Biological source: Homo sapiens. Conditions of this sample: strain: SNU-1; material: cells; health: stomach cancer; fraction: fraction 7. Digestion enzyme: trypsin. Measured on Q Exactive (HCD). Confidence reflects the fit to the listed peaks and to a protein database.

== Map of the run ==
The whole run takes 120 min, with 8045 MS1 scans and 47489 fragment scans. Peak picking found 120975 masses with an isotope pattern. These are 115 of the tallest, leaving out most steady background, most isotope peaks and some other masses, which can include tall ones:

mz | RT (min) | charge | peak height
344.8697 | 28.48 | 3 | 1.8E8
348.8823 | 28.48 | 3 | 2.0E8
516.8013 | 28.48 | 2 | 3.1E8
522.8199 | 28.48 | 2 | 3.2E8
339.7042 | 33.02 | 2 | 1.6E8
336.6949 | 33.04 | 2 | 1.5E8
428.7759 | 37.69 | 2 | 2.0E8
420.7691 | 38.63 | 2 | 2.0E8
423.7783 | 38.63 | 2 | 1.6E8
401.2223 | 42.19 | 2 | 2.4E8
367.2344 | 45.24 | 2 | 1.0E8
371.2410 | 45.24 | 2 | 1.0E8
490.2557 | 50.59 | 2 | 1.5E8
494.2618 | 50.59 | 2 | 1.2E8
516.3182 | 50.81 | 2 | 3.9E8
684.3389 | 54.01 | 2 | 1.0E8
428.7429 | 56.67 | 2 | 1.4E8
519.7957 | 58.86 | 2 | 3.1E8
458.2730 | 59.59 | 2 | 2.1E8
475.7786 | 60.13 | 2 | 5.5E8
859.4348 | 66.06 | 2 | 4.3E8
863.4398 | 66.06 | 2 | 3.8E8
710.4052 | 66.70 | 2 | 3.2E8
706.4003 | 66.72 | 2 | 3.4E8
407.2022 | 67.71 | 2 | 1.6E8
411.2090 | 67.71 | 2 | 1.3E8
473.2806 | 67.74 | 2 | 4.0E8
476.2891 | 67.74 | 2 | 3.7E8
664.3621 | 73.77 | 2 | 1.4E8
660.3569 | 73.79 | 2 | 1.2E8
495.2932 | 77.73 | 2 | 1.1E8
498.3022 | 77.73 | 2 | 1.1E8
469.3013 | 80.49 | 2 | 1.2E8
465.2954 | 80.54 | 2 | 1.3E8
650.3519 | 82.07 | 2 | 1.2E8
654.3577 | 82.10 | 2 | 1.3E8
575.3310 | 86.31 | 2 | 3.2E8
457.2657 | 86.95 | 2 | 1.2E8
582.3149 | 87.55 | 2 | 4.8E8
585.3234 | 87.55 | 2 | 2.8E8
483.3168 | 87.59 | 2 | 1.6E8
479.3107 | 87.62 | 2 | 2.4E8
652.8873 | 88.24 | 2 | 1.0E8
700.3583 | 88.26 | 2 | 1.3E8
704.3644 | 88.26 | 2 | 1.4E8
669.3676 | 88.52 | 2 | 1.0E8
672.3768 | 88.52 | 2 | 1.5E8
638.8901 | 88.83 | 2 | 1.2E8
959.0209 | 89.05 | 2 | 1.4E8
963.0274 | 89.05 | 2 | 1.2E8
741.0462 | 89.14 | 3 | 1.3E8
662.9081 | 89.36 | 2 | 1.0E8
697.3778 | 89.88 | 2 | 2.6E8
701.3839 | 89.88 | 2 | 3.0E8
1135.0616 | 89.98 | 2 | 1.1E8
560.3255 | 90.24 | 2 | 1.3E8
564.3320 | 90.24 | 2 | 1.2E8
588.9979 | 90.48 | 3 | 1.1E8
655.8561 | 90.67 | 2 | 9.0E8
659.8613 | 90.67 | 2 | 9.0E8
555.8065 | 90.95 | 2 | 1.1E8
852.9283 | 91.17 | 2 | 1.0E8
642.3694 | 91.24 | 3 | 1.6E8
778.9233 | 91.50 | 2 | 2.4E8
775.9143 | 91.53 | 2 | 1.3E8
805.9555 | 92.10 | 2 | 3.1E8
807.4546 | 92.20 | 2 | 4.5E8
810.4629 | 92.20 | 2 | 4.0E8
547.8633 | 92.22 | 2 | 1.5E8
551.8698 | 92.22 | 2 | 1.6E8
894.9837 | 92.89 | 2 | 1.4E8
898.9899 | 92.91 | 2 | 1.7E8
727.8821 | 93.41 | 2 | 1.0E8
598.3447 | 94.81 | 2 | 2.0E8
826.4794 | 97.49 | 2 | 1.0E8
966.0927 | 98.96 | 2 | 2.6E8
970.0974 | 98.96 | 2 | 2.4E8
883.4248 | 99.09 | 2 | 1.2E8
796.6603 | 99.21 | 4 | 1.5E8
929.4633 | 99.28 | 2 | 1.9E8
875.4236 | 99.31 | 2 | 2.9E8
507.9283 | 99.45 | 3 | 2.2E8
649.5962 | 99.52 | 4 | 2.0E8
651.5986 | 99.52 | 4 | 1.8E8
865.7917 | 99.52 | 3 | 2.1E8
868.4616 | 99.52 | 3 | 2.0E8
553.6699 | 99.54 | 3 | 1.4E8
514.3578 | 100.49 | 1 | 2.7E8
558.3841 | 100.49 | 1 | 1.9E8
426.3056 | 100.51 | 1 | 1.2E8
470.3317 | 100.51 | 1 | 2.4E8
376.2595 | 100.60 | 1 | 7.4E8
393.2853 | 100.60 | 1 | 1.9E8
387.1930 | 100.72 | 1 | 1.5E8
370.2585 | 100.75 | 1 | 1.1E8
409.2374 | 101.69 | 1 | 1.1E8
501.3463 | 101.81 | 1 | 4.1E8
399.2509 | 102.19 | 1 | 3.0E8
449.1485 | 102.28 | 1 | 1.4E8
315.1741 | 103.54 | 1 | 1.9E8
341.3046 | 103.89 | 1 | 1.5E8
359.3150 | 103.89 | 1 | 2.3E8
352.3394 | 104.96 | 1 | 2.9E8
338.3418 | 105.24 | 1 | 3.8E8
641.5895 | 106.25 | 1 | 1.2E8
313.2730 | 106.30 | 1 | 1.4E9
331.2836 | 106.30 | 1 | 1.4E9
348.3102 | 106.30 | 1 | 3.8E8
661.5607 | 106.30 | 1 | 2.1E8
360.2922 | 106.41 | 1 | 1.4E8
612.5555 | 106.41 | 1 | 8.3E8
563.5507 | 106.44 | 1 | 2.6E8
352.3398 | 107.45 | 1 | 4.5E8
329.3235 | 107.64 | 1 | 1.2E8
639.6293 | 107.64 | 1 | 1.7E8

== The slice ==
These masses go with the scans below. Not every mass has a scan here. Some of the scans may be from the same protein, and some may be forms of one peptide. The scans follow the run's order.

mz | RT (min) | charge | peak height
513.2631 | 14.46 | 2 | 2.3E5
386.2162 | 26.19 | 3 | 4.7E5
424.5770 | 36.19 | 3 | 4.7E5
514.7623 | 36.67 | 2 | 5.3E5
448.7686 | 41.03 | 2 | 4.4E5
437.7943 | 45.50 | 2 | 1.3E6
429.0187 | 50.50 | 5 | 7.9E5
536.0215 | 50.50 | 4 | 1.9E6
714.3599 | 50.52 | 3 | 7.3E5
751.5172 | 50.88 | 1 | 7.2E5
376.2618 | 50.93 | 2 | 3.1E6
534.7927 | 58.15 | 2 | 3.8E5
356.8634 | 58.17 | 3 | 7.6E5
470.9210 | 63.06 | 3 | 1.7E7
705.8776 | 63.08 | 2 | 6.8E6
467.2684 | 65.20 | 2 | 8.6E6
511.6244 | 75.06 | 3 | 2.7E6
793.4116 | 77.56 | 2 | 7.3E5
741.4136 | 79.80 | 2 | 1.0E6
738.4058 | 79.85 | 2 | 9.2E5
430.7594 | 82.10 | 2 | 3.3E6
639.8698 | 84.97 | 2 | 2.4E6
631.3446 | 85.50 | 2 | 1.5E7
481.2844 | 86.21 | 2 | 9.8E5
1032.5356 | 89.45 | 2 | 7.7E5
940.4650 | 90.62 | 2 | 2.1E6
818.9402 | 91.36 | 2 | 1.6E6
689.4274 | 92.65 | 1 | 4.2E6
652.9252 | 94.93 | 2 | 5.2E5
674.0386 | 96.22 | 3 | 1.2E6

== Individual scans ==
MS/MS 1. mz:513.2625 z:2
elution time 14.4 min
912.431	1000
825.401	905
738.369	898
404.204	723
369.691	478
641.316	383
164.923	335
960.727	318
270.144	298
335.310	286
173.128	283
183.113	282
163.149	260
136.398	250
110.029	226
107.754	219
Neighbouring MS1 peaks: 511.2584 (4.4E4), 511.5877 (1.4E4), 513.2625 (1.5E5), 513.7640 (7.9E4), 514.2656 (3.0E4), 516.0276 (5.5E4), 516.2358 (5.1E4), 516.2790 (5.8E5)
Assignments: 641.316 [y5], 738.369 [y6 +P], 369.691 [y6++], 825.401 [y7 +S], 912.431 [y8 +S], 183.113 [b2-H2O], 270.144 [b3-H2O], 173.128 [a2]
Leading candidate: ISSPTETER[Label:13C(6)] (confidence 99%)

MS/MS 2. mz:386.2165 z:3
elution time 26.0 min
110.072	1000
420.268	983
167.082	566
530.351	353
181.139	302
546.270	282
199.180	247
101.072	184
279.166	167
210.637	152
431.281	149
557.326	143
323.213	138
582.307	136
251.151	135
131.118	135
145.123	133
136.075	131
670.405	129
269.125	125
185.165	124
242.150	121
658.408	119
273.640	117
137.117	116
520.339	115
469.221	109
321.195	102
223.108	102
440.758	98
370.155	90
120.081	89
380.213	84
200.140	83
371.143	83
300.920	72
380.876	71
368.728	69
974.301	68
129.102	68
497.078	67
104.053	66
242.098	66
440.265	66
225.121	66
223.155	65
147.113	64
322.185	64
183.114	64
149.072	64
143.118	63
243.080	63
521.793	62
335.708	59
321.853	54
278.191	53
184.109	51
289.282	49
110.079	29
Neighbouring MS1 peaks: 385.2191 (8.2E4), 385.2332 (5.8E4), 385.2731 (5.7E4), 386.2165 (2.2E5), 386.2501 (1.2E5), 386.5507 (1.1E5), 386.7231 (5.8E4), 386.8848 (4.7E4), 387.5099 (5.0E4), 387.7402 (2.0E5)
Assignments: 181.139 [y1 +R[Label:13C(6)]], 323.213 [y3 +AA], 420.268 [y4 +P], 210.637 [y4++], 557.326 [y5 +H], 279.166 [y5++], 670.405 [y6 +L], 335.708 [y6++], 440.758 [y8-NH3++], 242.098 [b2-H2O], 243.080 [b2-NH3], 370.155 [b3-H2O], 371.143 [b3-NH3], 469.221 [b4-H2O], 582.307 [b5-H2O], 101.072 [a1], 380.213 [parent-H2O+++], 223.155 [LH-CO internal], 251.151 [LH internal], 104.053 [imm(M)], 110.072 [imm(H)]
Leading candidate: QMQVLHPAAR[Label:13C(6)] (confidence 99%)

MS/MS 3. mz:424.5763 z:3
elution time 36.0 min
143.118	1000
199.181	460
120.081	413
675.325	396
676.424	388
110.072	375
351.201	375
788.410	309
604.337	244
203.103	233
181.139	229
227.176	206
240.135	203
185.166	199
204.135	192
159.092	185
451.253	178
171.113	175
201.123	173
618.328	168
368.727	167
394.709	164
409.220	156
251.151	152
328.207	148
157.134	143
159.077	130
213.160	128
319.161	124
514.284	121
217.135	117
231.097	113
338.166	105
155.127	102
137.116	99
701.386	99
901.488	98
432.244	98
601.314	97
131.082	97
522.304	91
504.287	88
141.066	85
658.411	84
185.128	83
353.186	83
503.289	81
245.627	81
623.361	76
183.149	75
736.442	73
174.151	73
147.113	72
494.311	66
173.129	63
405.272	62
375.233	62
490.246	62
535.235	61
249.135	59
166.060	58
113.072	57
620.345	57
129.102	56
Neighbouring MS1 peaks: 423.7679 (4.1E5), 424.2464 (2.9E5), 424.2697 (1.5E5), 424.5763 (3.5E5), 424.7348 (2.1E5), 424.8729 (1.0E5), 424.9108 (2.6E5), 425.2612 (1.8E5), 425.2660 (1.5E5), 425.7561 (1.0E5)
Assignments: 181.139 [y1 +R[Label:13C(6)]], 353.186 [y3 +GD], 490.246 [y4 +H], 245.627 [y4++], 675.325 [y6 +AN], 338.166 [y6++], 788.410 [y7 +I], 394.709 [y7++], 901.488 [y8 +I], 451.253 [y8++], 159.077 [b2 +GT], 141.066 [b2-H2O], 240.135 [b3-H2O], 131.082 [a2], 110.072 [imm(H)]
Leading candidate: GTVIIIANHGDR[Label:13C(6)] (confidence 99%)

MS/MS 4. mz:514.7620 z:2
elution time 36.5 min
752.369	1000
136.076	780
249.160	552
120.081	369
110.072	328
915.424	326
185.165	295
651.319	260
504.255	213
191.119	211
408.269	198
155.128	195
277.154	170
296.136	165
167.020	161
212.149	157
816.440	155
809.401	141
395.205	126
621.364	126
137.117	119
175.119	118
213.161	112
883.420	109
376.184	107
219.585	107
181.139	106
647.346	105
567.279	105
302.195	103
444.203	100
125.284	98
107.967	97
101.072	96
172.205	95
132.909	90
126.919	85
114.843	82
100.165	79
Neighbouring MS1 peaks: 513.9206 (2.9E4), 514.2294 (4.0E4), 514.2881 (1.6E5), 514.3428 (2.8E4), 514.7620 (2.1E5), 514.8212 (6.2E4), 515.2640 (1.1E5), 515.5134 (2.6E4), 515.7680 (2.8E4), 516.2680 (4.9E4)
Assignments: 175.119 [y1 +R], 504.255 [y4 +NQS], 651.319 [y5 +F], 752.369 [y6 +T], 915.424 [y7 +Y], 277.154 [b2 +IY], 249.160 [a2], 101.072 [imm(Q)], 120.081 [imm(F)], 136.076 [imm(Y)]
Leading candidate: IYTFNQSR (confidence 99%)

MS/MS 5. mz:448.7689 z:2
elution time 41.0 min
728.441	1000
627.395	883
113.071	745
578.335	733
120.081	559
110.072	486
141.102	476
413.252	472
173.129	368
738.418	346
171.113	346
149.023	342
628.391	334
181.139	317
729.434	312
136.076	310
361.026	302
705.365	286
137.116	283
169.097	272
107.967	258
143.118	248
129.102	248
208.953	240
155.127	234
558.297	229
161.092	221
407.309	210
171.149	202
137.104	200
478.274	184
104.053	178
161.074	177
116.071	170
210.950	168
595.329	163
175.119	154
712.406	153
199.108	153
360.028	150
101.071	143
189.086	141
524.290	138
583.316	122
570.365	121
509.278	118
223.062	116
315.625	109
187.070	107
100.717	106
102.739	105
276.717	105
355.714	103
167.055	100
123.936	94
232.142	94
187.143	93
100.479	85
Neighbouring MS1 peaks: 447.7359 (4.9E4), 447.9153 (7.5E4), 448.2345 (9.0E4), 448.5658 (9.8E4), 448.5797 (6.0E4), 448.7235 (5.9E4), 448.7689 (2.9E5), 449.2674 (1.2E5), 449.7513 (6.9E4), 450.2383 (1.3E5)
Assignments: 181.139 [y1 +R[Label:13C(6)]], 407.309 [y3 +II], 570.365 [y4 +Y], 627.395 [y5 +G], 728.441 [y6 +T], 413.252 [y7++ +P], 169.097 [b2 +AP], 355.714 [y6-H2O++], 141.102 [a2], 136.076 [imm(Y)]
Leading candidate: APTGYIIR[Label:13C(6)] (confidence 99%)

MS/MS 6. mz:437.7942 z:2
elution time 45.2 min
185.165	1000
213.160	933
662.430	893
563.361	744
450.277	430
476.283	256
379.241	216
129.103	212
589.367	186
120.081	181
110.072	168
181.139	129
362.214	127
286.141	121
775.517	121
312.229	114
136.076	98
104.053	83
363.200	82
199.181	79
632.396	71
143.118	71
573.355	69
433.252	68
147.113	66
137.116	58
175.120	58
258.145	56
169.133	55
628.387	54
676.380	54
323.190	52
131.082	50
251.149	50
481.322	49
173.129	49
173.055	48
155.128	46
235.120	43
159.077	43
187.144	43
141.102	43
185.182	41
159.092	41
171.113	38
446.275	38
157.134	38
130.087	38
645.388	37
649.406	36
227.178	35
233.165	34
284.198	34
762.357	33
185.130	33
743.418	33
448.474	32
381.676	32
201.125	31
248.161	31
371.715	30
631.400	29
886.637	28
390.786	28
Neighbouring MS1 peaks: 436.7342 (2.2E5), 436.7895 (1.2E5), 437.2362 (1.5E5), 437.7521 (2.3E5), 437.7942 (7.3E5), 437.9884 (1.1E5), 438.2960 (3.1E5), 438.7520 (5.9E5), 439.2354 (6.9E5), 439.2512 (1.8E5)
Assignments: 181.139 [y1 +R[Label:13C(6)]], 379.241 [y3 +PT], 450.277 [y4 +A], 563.361 [y5 +L], 662.430 [y6 +V], 775.517 [y7 +L], 213.160 [b2 +VL], 312.229 [b3 +V], 362.214 [y3-NH3], 433.252 [y4-NH3], 185.165 [a2], 157.134 [LA-CO internal], 185.130 [LA internal], 284.198 [VLA internal]
Leading candidate: VLVLAPTR[Label:13C(6)] (confidence 99%)

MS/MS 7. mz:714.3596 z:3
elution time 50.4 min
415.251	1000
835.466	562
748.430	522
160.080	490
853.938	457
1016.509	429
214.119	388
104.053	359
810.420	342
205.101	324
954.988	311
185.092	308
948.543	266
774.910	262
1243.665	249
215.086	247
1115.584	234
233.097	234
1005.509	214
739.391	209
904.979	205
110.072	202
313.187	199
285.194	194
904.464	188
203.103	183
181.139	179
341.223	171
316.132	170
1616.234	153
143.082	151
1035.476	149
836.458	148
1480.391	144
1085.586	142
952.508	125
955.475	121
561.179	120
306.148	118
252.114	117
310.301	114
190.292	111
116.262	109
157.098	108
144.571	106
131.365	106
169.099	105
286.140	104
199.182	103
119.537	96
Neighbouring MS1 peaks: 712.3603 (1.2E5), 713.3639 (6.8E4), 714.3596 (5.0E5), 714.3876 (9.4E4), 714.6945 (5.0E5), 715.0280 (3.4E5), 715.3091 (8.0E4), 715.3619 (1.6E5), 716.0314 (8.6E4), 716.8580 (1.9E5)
Assignments: 181.139 [y1 +R[Label:13C(6)]], 415.251 [y3 +PH], 748.430 [y6 +PHV], 835.466 [y7 +S], 948.543 [y8 +L], 1085.586 [y9 +H], 1243.665 [y11 +GT], 739.391 [y13++ +AY], 774.910 [y14++ +A], 810.420 [y15++ +A], 853.938 [y16++ +S], 904.464 [y17++ +T], 954.988 [y18++ +T], 1005.509 [y19++ +T], 233.097 [b2 +MT], 215.086 [b2-H2O], 316.132 [b3-H2O], 205.101 [a2], 306.148 [a3], 143.082 [AA internal], 157.098 [SP-CO internal], 185.092 [SP internal], 203.103 [TT internal], 214.119 [AAA internal], 104.053 [imm(M)], 110.072 [imm(H)]
Leading candidate: MTTTSAAAYGTHLSPHVPHR[Label:13C(6)] (confidence 99%)

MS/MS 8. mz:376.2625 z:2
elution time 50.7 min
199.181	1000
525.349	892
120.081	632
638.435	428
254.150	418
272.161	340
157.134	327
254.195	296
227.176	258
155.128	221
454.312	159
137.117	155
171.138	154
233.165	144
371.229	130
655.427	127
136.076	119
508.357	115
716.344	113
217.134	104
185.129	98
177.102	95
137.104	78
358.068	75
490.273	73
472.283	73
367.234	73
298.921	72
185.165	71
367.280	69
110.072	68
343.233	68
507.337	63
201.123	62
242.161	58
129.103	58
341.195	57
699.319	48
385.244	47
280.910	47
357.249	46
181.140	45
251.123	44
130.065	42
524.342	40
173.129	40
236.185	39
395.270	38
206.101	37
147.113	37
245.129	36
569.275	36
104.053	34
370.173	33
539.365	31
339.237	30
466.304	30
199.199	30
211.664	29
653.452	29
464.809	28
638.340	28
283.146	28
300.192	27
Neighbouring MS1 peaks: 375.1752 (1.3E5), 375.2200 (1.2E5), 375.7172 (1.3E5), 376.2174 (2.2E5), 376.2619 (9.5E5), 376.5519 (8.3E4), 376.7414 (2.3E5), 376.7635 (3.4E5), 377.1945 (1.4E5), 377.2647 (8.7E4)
Assignments: 155.128 [y1 +K[Label:13C(6)15N(2)]], 254.195 [y2 +V], 367.280 [y3 +L], 454.312 [y4 +S], 525.349 [y5 +A], 638.435 [y6 +L], 227.176 [b2 +LL], 385.244 [b4 +AS], 137.117 [y1-H2O], 236.185 [y2-H2O], 507.337 [y5-H2O], 367.234 [b4-H2O], 199.181 [a2], 357.249 [a4], 157.134 [LA-CO internal], 173.129 [SL-CO internal], 185.129 [LA internal], 201.123 [SL internal], 254.150 [LAS-H2O internal], 272.161 [LAS internal], 300.192 [SLV internal], 371.229 [ASLV internal]
Leading candidate: LLASLVK[Label:13C(6)15N(2)] (confidence 99%)

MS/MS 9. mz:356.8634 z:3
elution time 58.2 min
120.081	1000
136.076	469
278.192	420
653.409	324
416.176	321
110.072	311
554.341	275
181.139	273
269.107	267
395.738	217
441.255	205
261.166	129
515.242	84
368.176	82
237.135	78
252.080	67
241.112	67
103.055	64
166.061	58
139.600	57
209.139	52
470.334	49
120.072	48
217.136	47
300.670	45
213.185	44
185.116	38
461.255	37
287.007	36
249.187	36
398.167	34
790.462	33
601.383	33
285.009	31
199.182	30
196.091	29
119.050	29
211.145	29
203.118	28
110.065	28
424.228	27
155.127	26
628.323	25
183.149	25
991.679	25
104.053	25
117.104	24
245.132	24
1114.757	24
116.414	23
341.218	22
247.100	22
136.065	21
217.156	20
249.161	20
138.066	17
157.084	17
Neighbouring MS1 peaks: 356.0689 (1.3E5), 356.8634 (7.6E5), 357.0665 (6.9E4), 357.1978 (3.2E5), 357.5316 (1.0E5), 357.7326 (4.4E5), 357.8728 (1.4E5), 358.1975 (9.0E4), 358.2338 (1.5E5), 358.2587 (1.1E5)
Assignments: 181.139 [y1 +R[Label:13C(6)]], 278.192 [y2 +P], 139.600 [y2++], 441.255 [y3 +Y], 554.341 [y4 +L], 653.409 [y5 +V], 790.462 [y6 +H], 395.738 [y6++], 461.255 [y7++ +M], 416.176 [b3 +FMH], 515.242 [b4 +V], 628.323 [b5 +L], 261.166 [y2-NH3], 424.228 [y3-NH3], 398.167 [b3-H2O], 209.139 [HV-CO internal], 237.135 [HV internal], 241.112 [MH-CO internal], 269.107 [MH internal], 368.176 [MHV internal], 104.053 [imm(M)], 110.072 [imm(H)], 120.081 [imm(F)], 136.076 [imm(Y)]
Leading candidate: FMHVLYPR[Label:13C(6)] (confidence 99%)

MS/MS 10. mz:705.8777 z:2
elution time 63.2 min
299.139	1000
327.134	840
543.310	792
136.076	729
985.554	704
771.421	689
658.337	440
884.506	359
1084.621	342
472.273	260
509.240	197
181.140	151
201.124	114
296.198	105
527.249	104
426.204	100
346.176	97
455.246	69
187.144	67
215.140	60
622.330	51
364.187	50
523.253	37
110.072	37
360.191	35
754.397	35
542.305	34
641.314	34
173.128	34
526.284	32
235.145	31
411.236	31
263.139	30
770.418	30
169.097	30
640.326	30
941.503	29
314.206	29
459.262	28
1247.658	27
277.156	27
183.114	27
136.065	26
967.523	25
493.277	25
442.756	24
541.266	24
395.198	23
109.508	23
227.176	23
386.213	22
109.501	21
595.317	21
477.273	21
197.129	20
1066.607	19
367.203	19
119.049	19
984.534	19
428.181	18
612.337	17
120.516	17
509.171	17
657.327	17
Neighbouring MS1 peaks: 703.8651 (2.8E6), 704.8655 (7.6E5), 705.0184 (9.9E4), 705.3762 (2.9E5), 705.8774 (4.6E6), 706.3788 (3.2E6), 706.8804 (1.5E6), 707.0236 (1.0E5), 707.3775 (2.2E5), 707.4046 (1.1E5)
Assignments: 181.140 [y1 +R[Label:13C(6)]], 472.273 [y4 +PGH], 543.310 [y5 +A], 658.337 [y6 +D], 771.421 [y7 +I], 386.213 [y7++], 884.506 [y8 +I], 442.756 [y8++], 985.554 [y9 +T], 493.277 [y9++], 1084.621 [y10 +V], 327.134 [b2 +YY], 426.204 [b3 +V], 527.249 [b4 +T], 455.246 [y4-NH3], 526.284 [y5-NH3], 641.314 [y6-NH3], 754.397 [y7-NH3], 1066.607 [y10-H2O], 509.240 [b4-H2O], 622.330 [b5-H2O], 299.139 [a2], 169.097 [AP internal], 173.128 [VT-CO internal], 183.114 [VT-H2O internal], 187.144 [TI-CO internal], 197.129 [TI-H2O internal], 201.124 [VT internal], 215.140 [TI internal], 227.176 [II internal], 235.145 [YV-CO internal], 263.139 [YV internal], 296.198 [VTI-H2O internal], 314.206 [VTI internal], 346.176 [YVT-H2O internal], 364.187 [YVT internal], 477.273 [YVTI internal], 110.072 [imm(H)], 136.076 [imm(Y)]
Leading candidate: YYVTIIDAPGHR[Label:13C(6)] (confidence 99%)

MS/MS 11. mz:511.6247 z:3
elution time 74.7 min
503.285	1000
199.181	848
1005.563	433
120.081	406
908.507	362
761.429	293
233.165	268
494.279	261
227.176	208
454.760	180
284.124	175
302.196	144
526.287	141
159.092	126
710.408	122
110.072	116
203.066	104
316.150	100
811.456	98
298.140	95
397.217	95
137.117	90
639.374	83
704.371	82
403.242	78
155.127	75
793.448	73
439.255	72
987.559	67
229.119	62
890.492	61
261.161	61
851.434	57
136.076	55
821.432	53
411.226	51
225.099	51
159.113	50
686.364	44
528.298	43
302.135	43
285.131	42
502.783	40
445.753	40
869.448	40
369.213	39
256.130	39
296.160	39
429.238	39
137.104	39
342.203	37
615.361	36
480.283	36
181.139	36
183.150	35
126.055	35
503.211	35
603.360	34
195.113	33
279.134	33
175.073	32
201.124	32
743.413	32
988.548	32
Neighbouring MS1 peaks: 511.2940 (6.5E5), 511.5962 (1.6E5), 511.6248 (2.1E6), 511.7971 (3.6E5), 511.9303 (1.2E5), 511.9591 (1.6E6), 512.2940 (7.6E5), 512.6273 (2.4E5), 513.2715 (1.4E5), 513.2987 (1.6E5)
Assignments: 155.127 [y1 +K[Label:13C(6)15N(2)]], 302.196 [y2 +F], 439.255 [y3 +H], 526.287 [y4 +S], 639.374 [y5 +I], 710.408 [y6 +A], 811.456 [y7 +T], 908.507 [y8 +P], 454.760 [y8++], 1005.563 [y9 +P], 503.285 [y9++], 227.176 [b2 +LL], 342.203 [b3 +D], 429.238 [b4 +S], 528.298 [b5 +V], 137.117 [y1-H2O], 793.448 [y7-H2O], 890.492 [y8-H2O], 445.753 [y8-H2O++], 987.559 [y9-H2O], 494.279 [y9-H2O++], 411.226 [b4-H2O], 199.181 [a2], 175.073 [DS-CO internal], 195.113 [PP internal], 201.124 [IS internal], 203.066 [DS internal], 225.099 [SH internal], 229.119 [LD internal], 284.124 [DSV-H2O internal], 296.160 [PPT internal], 298.140 [LDS-H2O internal], 302.135 [DSV internal], 316.150 [LDS internal], 480.283 [PPTAI internal], 110.072 [imm(H)], 120.081 [imm(F)]
Leading candidate: LLDSVPPTAISHFK[Label:13C(6)15N(2)] (confidence 99%)

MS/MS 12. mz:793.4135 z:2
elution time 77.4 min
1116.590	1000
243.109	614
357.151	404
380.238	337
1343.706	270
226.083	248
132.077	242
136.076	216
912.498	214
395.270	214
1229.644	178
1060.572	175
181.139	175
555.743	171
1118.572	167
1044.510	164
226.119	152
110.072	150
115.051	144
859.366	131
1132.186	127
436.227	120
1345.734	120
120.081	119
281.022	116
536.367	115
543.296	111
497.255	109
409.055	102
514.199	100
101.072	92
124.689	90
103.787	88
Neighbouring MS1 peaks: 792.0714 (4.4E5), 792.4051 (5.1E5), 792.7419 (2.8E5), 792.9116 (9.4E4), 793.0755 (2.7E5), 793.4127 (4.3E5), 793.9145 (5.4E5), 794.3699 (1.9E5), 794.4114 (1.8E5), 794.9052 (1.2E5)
Assignments: 181.139 [y1 +R[Label:13C(6)]], 395.270 [y3 +IT], 912.498 [y8], 1116.590 [y10 +GF], 1343.706 [y12 +NI], 243.109 [b2 +NQ], 357.151 [b3 +N], 226.083 [b2-NH3], 101.072 [imm(Q)], 120.081 [imm(F)]
Leading candidate: NQNIGFNNAAFITR[Label:13C(6)] (confidence 90%)

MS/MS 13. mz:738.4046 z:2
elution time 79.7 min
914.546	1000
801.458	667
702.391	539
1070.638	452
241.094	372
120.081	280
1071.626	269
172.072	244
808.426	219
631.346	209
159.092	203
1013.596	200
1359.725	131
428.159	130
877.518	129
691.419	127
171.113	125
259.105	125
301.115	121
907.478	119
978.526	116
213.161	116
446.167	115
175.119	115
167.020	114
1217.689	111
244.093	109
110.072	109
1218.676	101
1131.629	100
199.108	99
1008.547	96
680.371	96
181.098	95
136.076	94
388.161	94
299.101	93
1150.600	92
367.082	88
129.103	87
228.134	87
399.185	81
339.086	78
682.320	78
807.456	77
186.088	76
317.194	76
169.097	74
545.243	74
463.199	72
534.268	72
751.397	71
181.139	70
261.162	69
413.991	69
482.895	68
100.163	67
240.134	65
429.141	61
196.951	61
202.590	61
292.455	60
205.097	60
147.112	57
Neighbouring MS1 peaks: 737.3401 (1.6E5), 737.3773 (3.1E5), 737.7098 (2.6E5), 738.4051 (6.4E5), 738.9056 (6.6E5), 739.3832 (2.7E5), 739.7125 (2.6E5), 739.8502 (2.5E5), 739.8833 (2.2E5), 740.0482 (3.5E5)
Assignments: 175.119 [y1 +R], 317.194 [y3 +AA], 631.346 [y6 +TNV], 702.391 [y7 +A], 801.458 [y8 +V], 914.546 [y9 +L], 1070.638 [y11 +GV], 1217.689 [y12 +F], 172.072 [b2 +NG], 259.105 [b3 +S], 463.199 [b5 +FG], 241.094 [b3-H2O], 388.161 [b4-H2O], 446.167 [b5-NH3], 545.243 [b6-NH3], 171.113 [VA internal], 205.097 [FG internal], 213.161 [VL internal], 120.081 [imm(F)]
Leading candidate: NGSFGVLVATNVAAR (confidence 99%)

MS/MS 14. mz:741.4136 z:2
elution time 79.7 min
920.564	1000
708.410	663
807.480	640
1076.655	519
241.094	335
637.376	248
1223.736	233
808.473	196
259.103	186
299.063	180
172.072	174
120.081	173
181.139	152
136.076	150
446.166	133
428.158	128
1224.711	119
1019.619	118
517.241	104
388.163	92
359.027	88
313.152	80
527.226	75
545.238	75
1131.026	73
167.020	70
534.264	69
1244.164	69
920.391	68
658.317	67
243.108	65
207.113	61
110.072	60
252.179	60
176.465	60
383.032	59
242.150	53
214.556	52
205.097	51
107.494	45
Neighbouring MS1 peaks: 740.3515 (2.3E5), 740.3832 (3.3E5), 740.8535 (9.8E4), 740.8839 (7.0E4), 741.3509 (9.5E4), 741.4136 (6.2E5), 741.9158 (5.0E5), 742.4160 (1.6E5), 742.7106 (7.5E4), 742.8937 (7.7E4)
Against scan 13, the neutral mass is about 6.02 Da heavier. Shared peaks include that scan's b2 and b3. Moved by the same mass: that scan's y1 to 181.139, y6 to 637.376, y7 to 708.410, y8 to 807.480, y9 to 920.564.
Assignments: 181.139 [y1 +R[Label:13C(6)]], 252.179 [y2 +A], 637.376 [y6], 708.410 [y7 +A], 807.480 [y8 +V], 920.564 [y9 +L], 1019.619 [y10 +V], 1076.655 [y11 +G], 1223.736 [y12 +F], 172.072 [b2 +NG], 259.103 [b3 +S], 241.094 [b3-H2O], 388.163 [b4-H2O], 446.166 [b5-NH3], 545.238 [b6-NH3], 658.317 [b7-NH3], 205.097 [FG internal], 242.150 [VAA internal], 120.081 [imm(F)]
Leading candidate: NGSFGVLVATNVAAR[Label:13C(6)] (confidence 99%)

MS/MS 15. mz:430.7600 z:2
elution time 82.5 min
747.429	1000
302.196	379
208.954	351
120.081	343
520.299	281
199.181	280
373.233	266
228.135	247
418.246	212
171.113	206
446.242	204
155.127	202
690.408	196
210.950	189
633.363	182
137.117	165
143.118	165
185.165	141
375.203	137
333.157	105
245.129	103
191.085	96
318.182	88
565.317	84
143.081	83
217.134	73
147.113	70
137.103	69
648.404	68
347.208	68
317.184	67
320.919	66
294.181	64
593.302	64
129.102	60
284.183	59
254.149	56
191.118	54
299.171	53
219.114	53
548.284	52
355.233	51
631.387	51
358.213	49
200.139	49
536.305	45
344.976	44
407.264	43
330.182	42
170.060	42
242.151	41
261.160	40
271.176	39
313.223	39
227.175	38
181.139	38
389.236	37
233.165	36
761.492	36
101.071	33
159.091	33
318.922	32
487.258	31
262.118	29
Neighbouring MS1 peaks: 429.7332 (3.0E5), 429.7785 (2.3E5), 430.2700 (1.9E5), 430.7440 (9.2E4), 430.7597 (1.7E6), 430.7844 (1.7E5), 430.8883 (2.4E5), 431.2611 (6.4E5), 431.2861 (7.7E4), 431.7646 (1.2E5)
Assignments: 155.127 [y1 +K[Label:13C(6)15N(2)]], 302.196 [y2 +F], 373.233 [y3 +A], 520.299 [y4 +F], 690.408 [y6 +GI], 747.429 [y7 +G], 171.113 [b2 +IG], 228.135 [b3 +G], 137.117 [y1-H2O], 284.183 [y2-H2O], 143.118 [a2], 200.139 [a3], 191.118 [FA-CO internal], 219.114 [FA internal], 233.165 [IF-CO internal], 261.160 [IF internal], 318.182 [GIF internal], 375.203 [GGIF internal], 120.081 [imm(F)]
Leading candidate: IGGIFAFK[Label:13C(6)15N(2)] (confidence 99%)

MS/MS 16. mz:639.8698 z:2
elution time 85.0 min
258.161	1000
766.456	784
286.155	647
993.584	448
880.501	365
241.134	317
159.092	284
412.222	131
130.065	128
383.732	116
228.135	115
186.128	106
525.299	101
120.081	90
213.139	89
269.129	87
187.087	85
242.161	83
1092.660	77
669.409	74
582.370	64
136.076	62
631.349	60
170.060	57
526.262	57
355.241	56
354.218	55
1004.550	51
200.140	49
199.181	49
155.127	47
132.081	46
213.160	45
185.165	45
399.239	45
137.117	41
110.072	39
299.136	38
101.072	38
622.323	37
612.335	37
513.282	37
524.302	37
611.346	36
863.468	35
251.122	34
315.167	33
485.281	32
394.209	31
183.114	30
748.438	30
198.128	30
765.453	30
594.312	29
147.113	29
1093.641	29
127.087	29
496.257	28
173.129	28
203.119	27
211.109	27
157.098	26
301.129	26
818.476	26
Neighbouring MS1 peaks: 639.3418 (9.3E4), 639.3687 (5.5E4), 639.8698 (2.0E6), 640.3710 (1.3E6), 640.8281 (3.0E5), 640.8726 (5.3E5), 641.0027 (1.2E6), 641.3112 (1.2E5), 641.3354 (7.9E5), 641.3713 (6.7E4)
Assignments: 155.127 [y1 +K[Label:13C(6)15N(2)]], 242.161 [y2 +S], 355.241 [y3 +I], 582.370 [y6 +GGL], 669.409 [y7 +S], 766.456 [y8 +P], 383.732 [y8++], 880.501 [y9 +N], 993.584 [y10 +I], 1092.660 [y11 +V], 286.155 [b2 +WV], 399.239 [b3 +I], 513.282 [b4 +N], 137.117 [y1-H2O], 748.438 [y8-H2O], 863.468 [y9-NH3], 496.257 [b4-NH3], 258.161 [a2], 631.349 [parent-NH3++], 185.165 [VI-CO internal], 200.140 [IN-CO internal], 213.160 [VI internal], 228.135 [IN internal], 299.136 [NPS internal], 315.167 [SGGL internal], 412.222 [INPS internal], 159.092 [imm(W)]
Leading candidate: WVINPSGGLISK[Label:13C(6)15N(2)] (confidence 99%)

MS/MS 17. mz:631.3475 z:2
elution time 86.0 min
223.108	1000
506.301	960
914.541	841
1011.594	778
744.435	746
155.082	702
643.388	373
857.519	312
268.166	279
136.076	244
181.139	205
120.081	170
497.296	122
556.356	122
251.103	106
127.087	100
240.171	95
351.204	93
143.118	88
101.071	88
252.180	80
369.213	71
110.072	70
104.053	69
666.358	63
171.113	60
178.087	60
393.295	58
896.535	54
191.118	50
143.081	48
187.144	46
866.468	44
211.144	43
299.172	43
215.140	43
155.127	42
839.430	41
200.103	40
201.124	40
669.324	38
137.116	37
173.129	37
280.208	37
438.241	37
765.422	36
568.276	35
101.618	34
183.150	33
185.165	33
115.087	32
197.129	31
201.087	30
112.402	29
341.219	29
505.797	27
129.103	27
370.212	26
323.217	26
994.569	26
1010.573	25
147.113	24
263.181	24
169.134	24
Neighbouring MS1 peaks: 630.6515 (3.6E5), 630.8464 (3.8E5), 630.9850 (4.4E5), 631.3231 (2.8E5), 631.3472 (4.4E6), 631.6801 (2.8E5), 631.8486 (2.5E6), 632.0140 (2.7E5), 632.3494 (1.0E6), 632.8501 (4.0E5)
Assignments: 181.139 [y1 +R[Label:13C(6)]], 280.208 [y2 +V], 393.295 [y3 +L], 556.356 [y4 +Y], 643.388 [y5 +S], 744.435 [y6 +T], 857.519 [y7 +L], 914.541 [y8 +G], 1011.594 [y9 +P], 506.301 [y9++], 251.103 [b2 +SY], 263.181 [y2-NH3], 896.535 [y8-H2O], 994.569 [y9-NH3], 497.296 [y9-H2O++], 223.108 [a2], 127.087 [PG-CO internal], 143.118 [GL-CO internal], 155.082 [PG internal], 171.113 [GL internal], 187.144 [LT-CO internal], 197.129 [LT-H2O internal], 215.140 [LT internal], 268.166 [PGL internal], 369.213 [PGLT internal], 136.076 [imm(Y)]
Leading candidate: SYPGLTSYLVR[Label:13C(6)] (confidence 99%)

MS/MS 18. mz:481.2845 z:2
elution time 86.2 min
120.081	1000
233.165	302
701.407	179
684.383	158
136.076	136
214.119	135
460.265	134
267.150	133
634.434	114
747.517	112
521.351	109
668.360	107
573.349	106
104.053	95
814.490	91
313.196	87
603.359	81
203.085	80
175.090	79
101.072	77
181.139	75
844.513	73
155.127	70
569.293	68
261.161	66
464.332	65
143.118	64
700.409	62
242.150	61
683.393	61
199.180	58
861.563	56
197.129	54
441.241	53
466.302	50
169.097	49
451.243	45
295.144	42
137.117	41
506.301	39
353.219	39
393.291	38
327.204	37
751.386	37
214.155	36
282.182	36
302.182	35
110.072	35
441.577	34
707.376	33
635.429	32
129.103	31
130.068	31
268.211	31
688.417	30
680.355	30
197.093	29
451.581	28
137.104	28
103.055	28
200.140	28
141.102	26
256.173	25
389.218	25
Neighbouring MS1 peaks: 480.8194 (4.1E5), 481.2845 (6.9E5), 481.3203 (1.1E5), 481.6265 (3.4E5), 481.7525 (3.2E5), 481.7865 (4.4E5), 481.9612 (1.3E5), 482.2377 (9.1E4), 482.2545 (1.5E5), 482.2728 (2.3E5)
Assignments: 155.127 [y1 +K[Label:13C(6)15N(2)]], 256.173 [y2 +T], 313.196 [y3 +G], 460.265 [y4 +F], 573.349 [y5 +L], 701.407 [y6 +Q], 814.490 [y7 +L], 261.161 [b2 +FL], 389.218 [b3 +Q], 137.117 [y1-H2O], 683.393 [y6-H2O], 684.383 [y6-NH3], 233.165 [a2], 214.155 [LQ-CO internal], 242.150 [LQ internal], 101.072 [imm(Q)], 120.081 [imm(F)]
Leading candidate: FLQLFGTK[Label:13C(6)15N(2)] (confidence 99%)

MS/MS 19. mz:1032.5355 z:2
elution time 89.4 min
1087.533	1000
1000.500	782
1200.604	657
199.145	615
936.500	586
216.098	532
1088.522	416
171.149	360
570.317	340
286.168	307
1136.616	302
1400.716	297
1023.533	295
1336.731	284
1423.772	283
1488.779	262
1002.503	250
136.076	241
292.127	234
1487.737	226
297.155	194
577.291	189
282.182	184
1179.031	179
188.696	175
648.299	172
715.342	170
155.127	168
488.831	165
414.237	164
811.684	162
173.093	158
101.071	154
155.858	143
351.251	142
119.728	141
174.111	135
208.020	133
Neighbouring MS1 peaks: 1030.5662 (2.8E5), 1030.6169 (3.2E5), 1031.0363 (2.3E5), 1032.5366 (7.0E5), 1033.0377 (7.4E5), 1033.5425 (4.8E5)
Assignments: 155.127 [y1 +K[Label:13C(6)15N(2)]], 286.168 [y2 +M], 570.317 [y5 +NAV], 1000.500 [y9], 1087.533 [y10 +S], 1200.604 [y11 +L], 1400.716 [y13 +SL], 199.145 [b2 +VV], 414.237 [b4 +SQ], 577.291 [b5 +Y], 936.500 [y9-CH4SO], 1136.616 [y11-CH4SO], 1336.731 [y13-CH4SO], 1423.772 [y14-CH4SO], 171.149 [a2], 1023.533 [parent-H2O++], 216.098 [SQ internal], 292.127 [QY internal], 101.071 [imm(Q)], 136.076 [imm(Y)]
Leading candidate: VVSQYSSLLSPM[Oxidation]SVNAVMK[Label:13C(6)15N(2)] (confidence 99%)

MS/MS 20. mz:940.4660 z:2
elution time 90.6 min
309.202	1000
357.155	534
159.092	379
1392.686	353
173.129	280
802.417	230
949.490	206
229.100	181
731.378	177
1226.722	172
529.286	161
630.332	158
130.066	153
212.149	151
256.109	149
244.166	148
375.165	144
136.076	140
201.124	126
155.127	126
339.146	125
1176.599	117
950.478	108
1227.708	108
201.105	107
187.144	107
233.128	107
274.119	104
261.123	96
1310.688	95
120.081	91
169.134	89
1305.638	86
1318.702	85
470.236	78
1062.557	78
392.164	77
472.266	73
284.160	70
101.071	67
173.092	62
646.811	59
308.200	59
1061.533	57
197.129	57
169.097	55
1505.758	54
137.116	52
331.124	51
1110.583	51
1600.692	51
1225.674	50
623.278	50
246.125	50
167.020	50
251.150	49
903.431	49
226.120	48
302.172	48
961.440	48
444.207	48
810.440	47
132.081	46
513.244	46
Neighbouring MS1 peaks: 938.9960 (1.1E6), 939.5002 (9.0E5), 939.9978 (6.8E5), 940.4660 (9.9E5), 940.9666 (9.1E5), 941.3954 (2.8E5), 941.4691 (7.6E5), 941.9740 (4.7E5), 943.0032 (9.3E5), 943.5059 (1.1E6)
Assignments: 155.127 [y1 +K[Label:13C(6)15N(2)]], 212.149 [y2 +G], 309.202 [y3 +P], 472.266 [y4 +Y], 529.286 [y5 +G], 630.332 [y6 +T], 731.378 [y7 +T], 802.417 [y8 +A], 949.490 [y9 +F], 1062.557 [y10 +L], 1176.599 [y11 +N], 1305.638 [y12 +E], 1392.686 [y13 +S], 1505.758 [y14 +I], 274.119 [b2 +WS], 375.165 [b3 +T], 137.116 [y1-H2O], 256.109 [b2-H2O], 357.155 [b3-H2O], 470.236 [b4-H2O], 246.125 [a2], 173.092 [AT internal], 173.129 [IS-CO internal], 201.124 [IS internal], 233.128 [YP-CO internal], 261.123 [YP internal], 284.160 [STI-H2O internal], 302.172 [STI internal], 331.124 [SEN internal], 444.207 [ISEN internal], 120.081 [imm(F)], 136.076 [imm(Y)], 159.092 [imm(W)]
Leading candidate: WSTISENLFATTGYPGK[Label:13C(6)15N(2)] (confidence 99%)

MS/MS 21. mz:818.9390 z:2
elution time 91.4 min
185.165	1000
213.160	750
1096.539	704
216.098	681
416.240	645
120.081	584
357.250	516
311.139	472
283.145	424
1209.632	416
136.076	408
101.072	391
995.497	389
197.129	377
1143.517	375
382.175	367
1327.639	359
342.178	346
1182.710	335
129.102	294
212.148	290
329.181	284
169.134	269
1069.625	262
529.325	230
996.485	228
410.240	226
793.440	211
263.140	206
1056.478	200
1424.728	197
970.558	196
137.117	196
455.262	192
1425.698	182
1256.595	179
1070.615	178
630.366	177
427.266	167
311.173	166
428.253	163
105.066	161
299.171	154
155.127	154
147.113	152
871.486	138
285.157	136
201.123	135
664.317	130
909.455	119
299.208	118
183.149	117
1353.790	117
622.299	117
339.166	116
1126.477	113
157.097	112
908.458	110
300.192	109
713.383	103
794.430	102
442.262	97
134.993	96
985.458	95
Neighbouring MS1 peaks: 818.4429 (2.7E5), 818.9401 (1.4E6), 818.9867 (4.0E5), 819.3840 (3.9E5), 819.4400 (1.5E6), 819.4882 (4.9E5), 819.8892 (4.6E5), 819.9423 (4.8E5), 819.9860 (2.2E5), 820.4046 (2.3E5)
Assignments: 155.127 [y1 +K[Label:13C(6)15N(2)]], 212.148 [y2 +G], 416.240 [y4 +GF], 529.325 [y5 +I], 630.366 [y6 +T], 793.440 [y7 +Y], 908.458 [y8 +D], 995.497 [y9 +S], 1096.539 [y10 +T], 1209.632 [y11 +L], 1424.728 [y13 +SQ], 213.160 [b2 +VL], 300.192 [b3 +S], 428.253 [b4 +Q], 1425.698 [b13], 137.117 [y1-H2O], 410.240 [b4-H2O], 185.165 [a2], 201.123 [LS internal], 216.098 [SQ internal], 311.173 [LSQ-H2O internal], 329.181 [LSQ internal], 101.072 [imm(Q)], 120.081 [imm(F)], 136.076 [imm(Y)], 909.455 [y8 13C]
Leading candidate: VLSQLTSDYTIGFGK[Label:13C(6)15N(2)] (confidence 99%)

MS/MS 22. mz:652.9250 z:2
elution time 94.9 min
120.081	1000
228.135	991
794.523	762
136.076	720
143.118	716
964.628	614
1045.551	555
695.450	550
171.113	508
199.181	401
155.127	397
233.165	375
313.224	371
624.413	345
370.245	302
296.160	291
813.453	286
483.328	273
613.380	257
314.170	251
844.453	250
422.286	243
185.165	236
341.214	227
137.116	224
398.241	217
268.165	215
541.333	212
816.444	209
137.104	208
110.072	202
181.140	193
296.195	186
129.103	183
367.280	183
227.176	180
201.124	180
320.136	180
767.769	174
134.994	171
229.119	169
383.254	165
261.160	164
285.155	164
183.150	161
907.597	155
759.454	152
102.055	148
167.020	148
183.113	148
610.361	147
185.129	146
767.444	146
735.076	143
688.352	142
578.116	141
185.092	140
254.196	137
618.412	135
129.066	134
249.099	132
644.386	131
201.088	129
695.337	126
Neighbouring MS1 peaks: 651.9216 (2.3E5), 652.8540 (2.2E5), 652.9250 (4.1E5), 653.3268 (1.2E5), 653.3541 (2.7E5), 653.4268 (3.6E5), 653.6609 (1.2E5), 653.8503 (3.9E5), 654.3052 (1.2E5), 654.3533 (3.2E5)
Assignments: 155.127 [y1 +K[Label:13C(6)15N(2)]], 254.196 [y2 +V], 367.280 [y3 +L], 624.413 [y6 +GSL], 695.450 [y7 +A], 794.523 [y8 +V], 907.597 [y9 +I], 964.628 [y10 +G], 171.113 [b2 +GL], 228.135 [b3 +G], 341.214 [b4 +L], 398.241 [b5 +G], 137.116 [y1-H2O], 143.118 [a2], 313.224 [a4], 370.245 [a5]
Leading candidate: GLGLGIVAGSLLVK[Label:13C(6)15N(2)] (confidence 99%)

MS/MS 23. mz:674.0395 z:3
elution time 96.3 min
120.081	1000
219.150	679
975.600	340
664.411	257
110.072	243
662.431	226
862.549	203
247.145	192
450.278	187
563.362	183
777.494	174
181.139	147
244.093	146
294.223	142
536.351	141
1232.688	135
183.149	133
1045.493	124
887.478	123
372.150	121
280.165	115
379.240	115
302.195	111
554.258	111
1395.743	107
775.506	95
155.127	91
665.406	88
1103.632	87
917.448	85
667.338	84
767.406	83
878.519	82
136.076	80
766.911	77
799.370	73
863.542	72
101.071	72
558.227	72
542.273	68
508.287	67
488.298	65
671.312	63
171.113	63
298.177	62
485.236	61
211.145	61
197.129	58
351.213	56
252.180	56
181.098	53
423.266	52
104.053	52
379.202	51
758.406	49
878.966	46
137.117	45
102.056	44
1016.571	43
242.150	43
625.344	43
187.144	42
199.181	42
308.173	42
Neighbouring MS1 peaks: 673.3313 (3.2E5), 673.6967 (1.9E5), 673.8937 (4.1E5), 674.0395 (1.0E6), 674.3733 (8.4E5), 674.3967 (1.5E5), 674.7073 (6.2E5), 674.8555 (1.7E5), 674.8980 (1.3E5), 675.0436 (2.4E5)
Assignments: 181.139 [y1 +R[Label:13C(6)]], 294.223 [y2 +L], 423.266 [y3 +E], 536.351 [y4 +I], 664.411 [y5 +Q], 777.494 [y6 +I], 975.600 [y8 +PT], 488.298 [y8++], 1103.632 [y9 +Q], 1232.688 [y10 +E], 1395.743 [y11 +Y], 766.911 [y12++ +H], 887.478 [y15++ +AAV], 247.145 [b2 +FV], 625.344 [b6], 917.448 [b8 +YE], 1045.493 [b9 +Q], 758.406 [y12-NH3++], 878.966 [y15-NH3++], 219.150 [a2], 171.113 [VA internal], 242.150 [IQ internal], 308.173 [AVH internal], 558.227 [HYEQ internal], 101.071 [imm(Q)], 102.056 [imm(E)], 110.072 [imm(H)], 120.081 [imm(F)], 136.076 [imm(Y)], 767.406 [y12++ 13C]
Leading candidate: FVAAVHYEQPTIQIELR[Label:13C(6)] (confidence 99%)

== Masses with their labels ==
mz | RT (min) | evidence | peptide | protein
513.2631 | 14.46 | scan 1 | ISSPTETER[Label:13C(6)] | S100A11
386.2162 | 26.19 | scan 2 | QMQVLHPAAR[Label:13C(6)] | CCT4
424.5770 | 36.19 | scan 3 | GTVIIIANHGDR[Label:13C(6)] | UGP2
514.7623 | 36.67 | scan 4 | IYTFNQSR | UGP2
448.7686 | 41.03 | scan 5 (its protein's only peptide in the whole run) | APTGYIIR[Label:13C(6)] | ZNF185 (rests on one peptide)
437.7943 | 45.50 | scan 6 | VLVLAPTR[Label:13C(6)] | DDX21 (or a close relative)
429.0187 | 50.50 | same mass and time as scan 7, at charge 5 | MTTTSAAAYGTHLSPHVPHR[Label:13C(6)] | ITGB4
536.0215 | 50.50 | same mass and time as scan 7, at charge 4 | MTTTSAAAYGTHLSPHVPHR[Label:13C(6)] | ITGB4
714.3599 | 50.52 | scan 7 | MTTTSAAAYGTHLSPHVPHR[Label:13C(6)] | ITGB4
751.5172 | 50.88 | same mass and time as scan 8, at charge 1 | LLASLVK[Label:13C(6)15N(2)] | TRIM28
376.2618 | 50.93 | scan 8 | LLASLVK[Label:13C(6)15N(2)] | TRIM28
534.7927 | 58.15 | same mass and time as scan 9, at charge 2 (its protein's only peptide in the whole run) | FMHVLYPR[Label:13C(6)] | YIPF6 (rests on one peptide)
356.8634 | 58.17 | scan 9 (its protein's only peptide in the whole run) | FMHVLYPR[Label:13C(6)] | YIPF6 (rests on one peptide)
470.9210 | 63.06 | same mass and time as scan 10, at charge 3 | YYVTIIDAPGHR[Label:13C(6)] | EEF1A1 (or a close relative)
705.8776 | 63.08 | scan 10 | YYVTIIDAPGHR[Label:13C(6)] | EEF1A1 (or a close relative)
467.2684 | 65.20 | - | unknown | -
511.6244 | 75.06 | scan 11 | LLDSVPPTAISHFK[Label:13C(6)15N(2)] | DDX21
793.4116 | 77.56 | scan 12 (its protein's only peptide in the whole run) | NQNIGFNNAAFITR[Label:13C(6)] | ALG11 (rests on one peptide)
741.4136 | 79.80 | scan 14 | NGSFGVLVATNVAAR[Label:13C(6)] | DDX21
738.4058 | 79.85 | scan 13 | NGSFGVLVATNVAAR | DDX21
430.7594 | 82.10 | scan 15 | IGGIFAFK[Label:13C(6)15N(2)] | SCP2
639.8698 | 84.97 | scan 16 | WVINPSGGLISK[Label:13C(6)15N(2)] | SCP2
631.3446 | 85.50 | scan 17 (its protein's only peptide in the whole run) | SYPGLTSYLVR[Label:13C(6)] | LCN2 (rests on one peptide)
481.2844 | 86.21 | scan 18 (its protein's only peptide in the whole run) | FLQLFGTK[Label:13C(6)15N(2)] | TRIM47 (rests on one peptide)
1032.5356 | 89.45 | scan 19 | VVSQYSSLLSPM[Oxidation]SVNAVMK[Label:13C(6)15N(2)] | CCT4
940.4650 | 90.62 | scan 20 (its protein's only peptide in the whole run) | WSTISENLFATTGYPGK[Label:13C(6)15N(2)] | NUP37 (rests on one peptide)
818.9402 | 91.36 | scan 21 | VLSQLTSDYTIGFGK[Label:13C(6)15N(2)] | ITGB4
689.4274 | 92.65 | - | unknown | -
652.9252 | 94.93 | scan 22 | GLGLGIVAGSLLVK[Label:13C(6)15N(2)] | MPDU1
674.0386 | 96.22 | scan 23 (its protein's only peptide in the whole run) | FVAAVHYEQPTIQIELR[Label:13C(6)] | TACSTD2 (rests on one peptide)

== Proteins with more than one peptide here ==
- Scans 2 and 19: 2 peptides of T-complex protein 1 subunit delta (CCT4, P50991). These scans cover residues 80-89 and 175-193 of its 539 residues.
- Scans 3 and 4: 2 peptides of UTP--glucose-1-phosphate uridylyltransferase (UGP2, Q16851). These scans cover residues 185-192 and 474-485 of its 508 residues.
- Scans 6, 11, 13 and 14: 3 peptides of Nucleolar RNA helicase 2 (DDX21, Q9NR30). These scans cover residues 263-270, 485-499 and 582-595 of its 783 residues. 1 of the peptides could also come from a close relative.
- Scans 7 and 21: 2 peptides of Integrin beta-4 (ITGB4, P16144). These scans cover residues 159-173 and 1461-1480 of its 1822 residues.
- Scans 15 and 16: 2 peptides of Sterol carrier protein 2 (SCP2, P22307). These scans cover residues 342-353 and 455-462 of its 547 residues.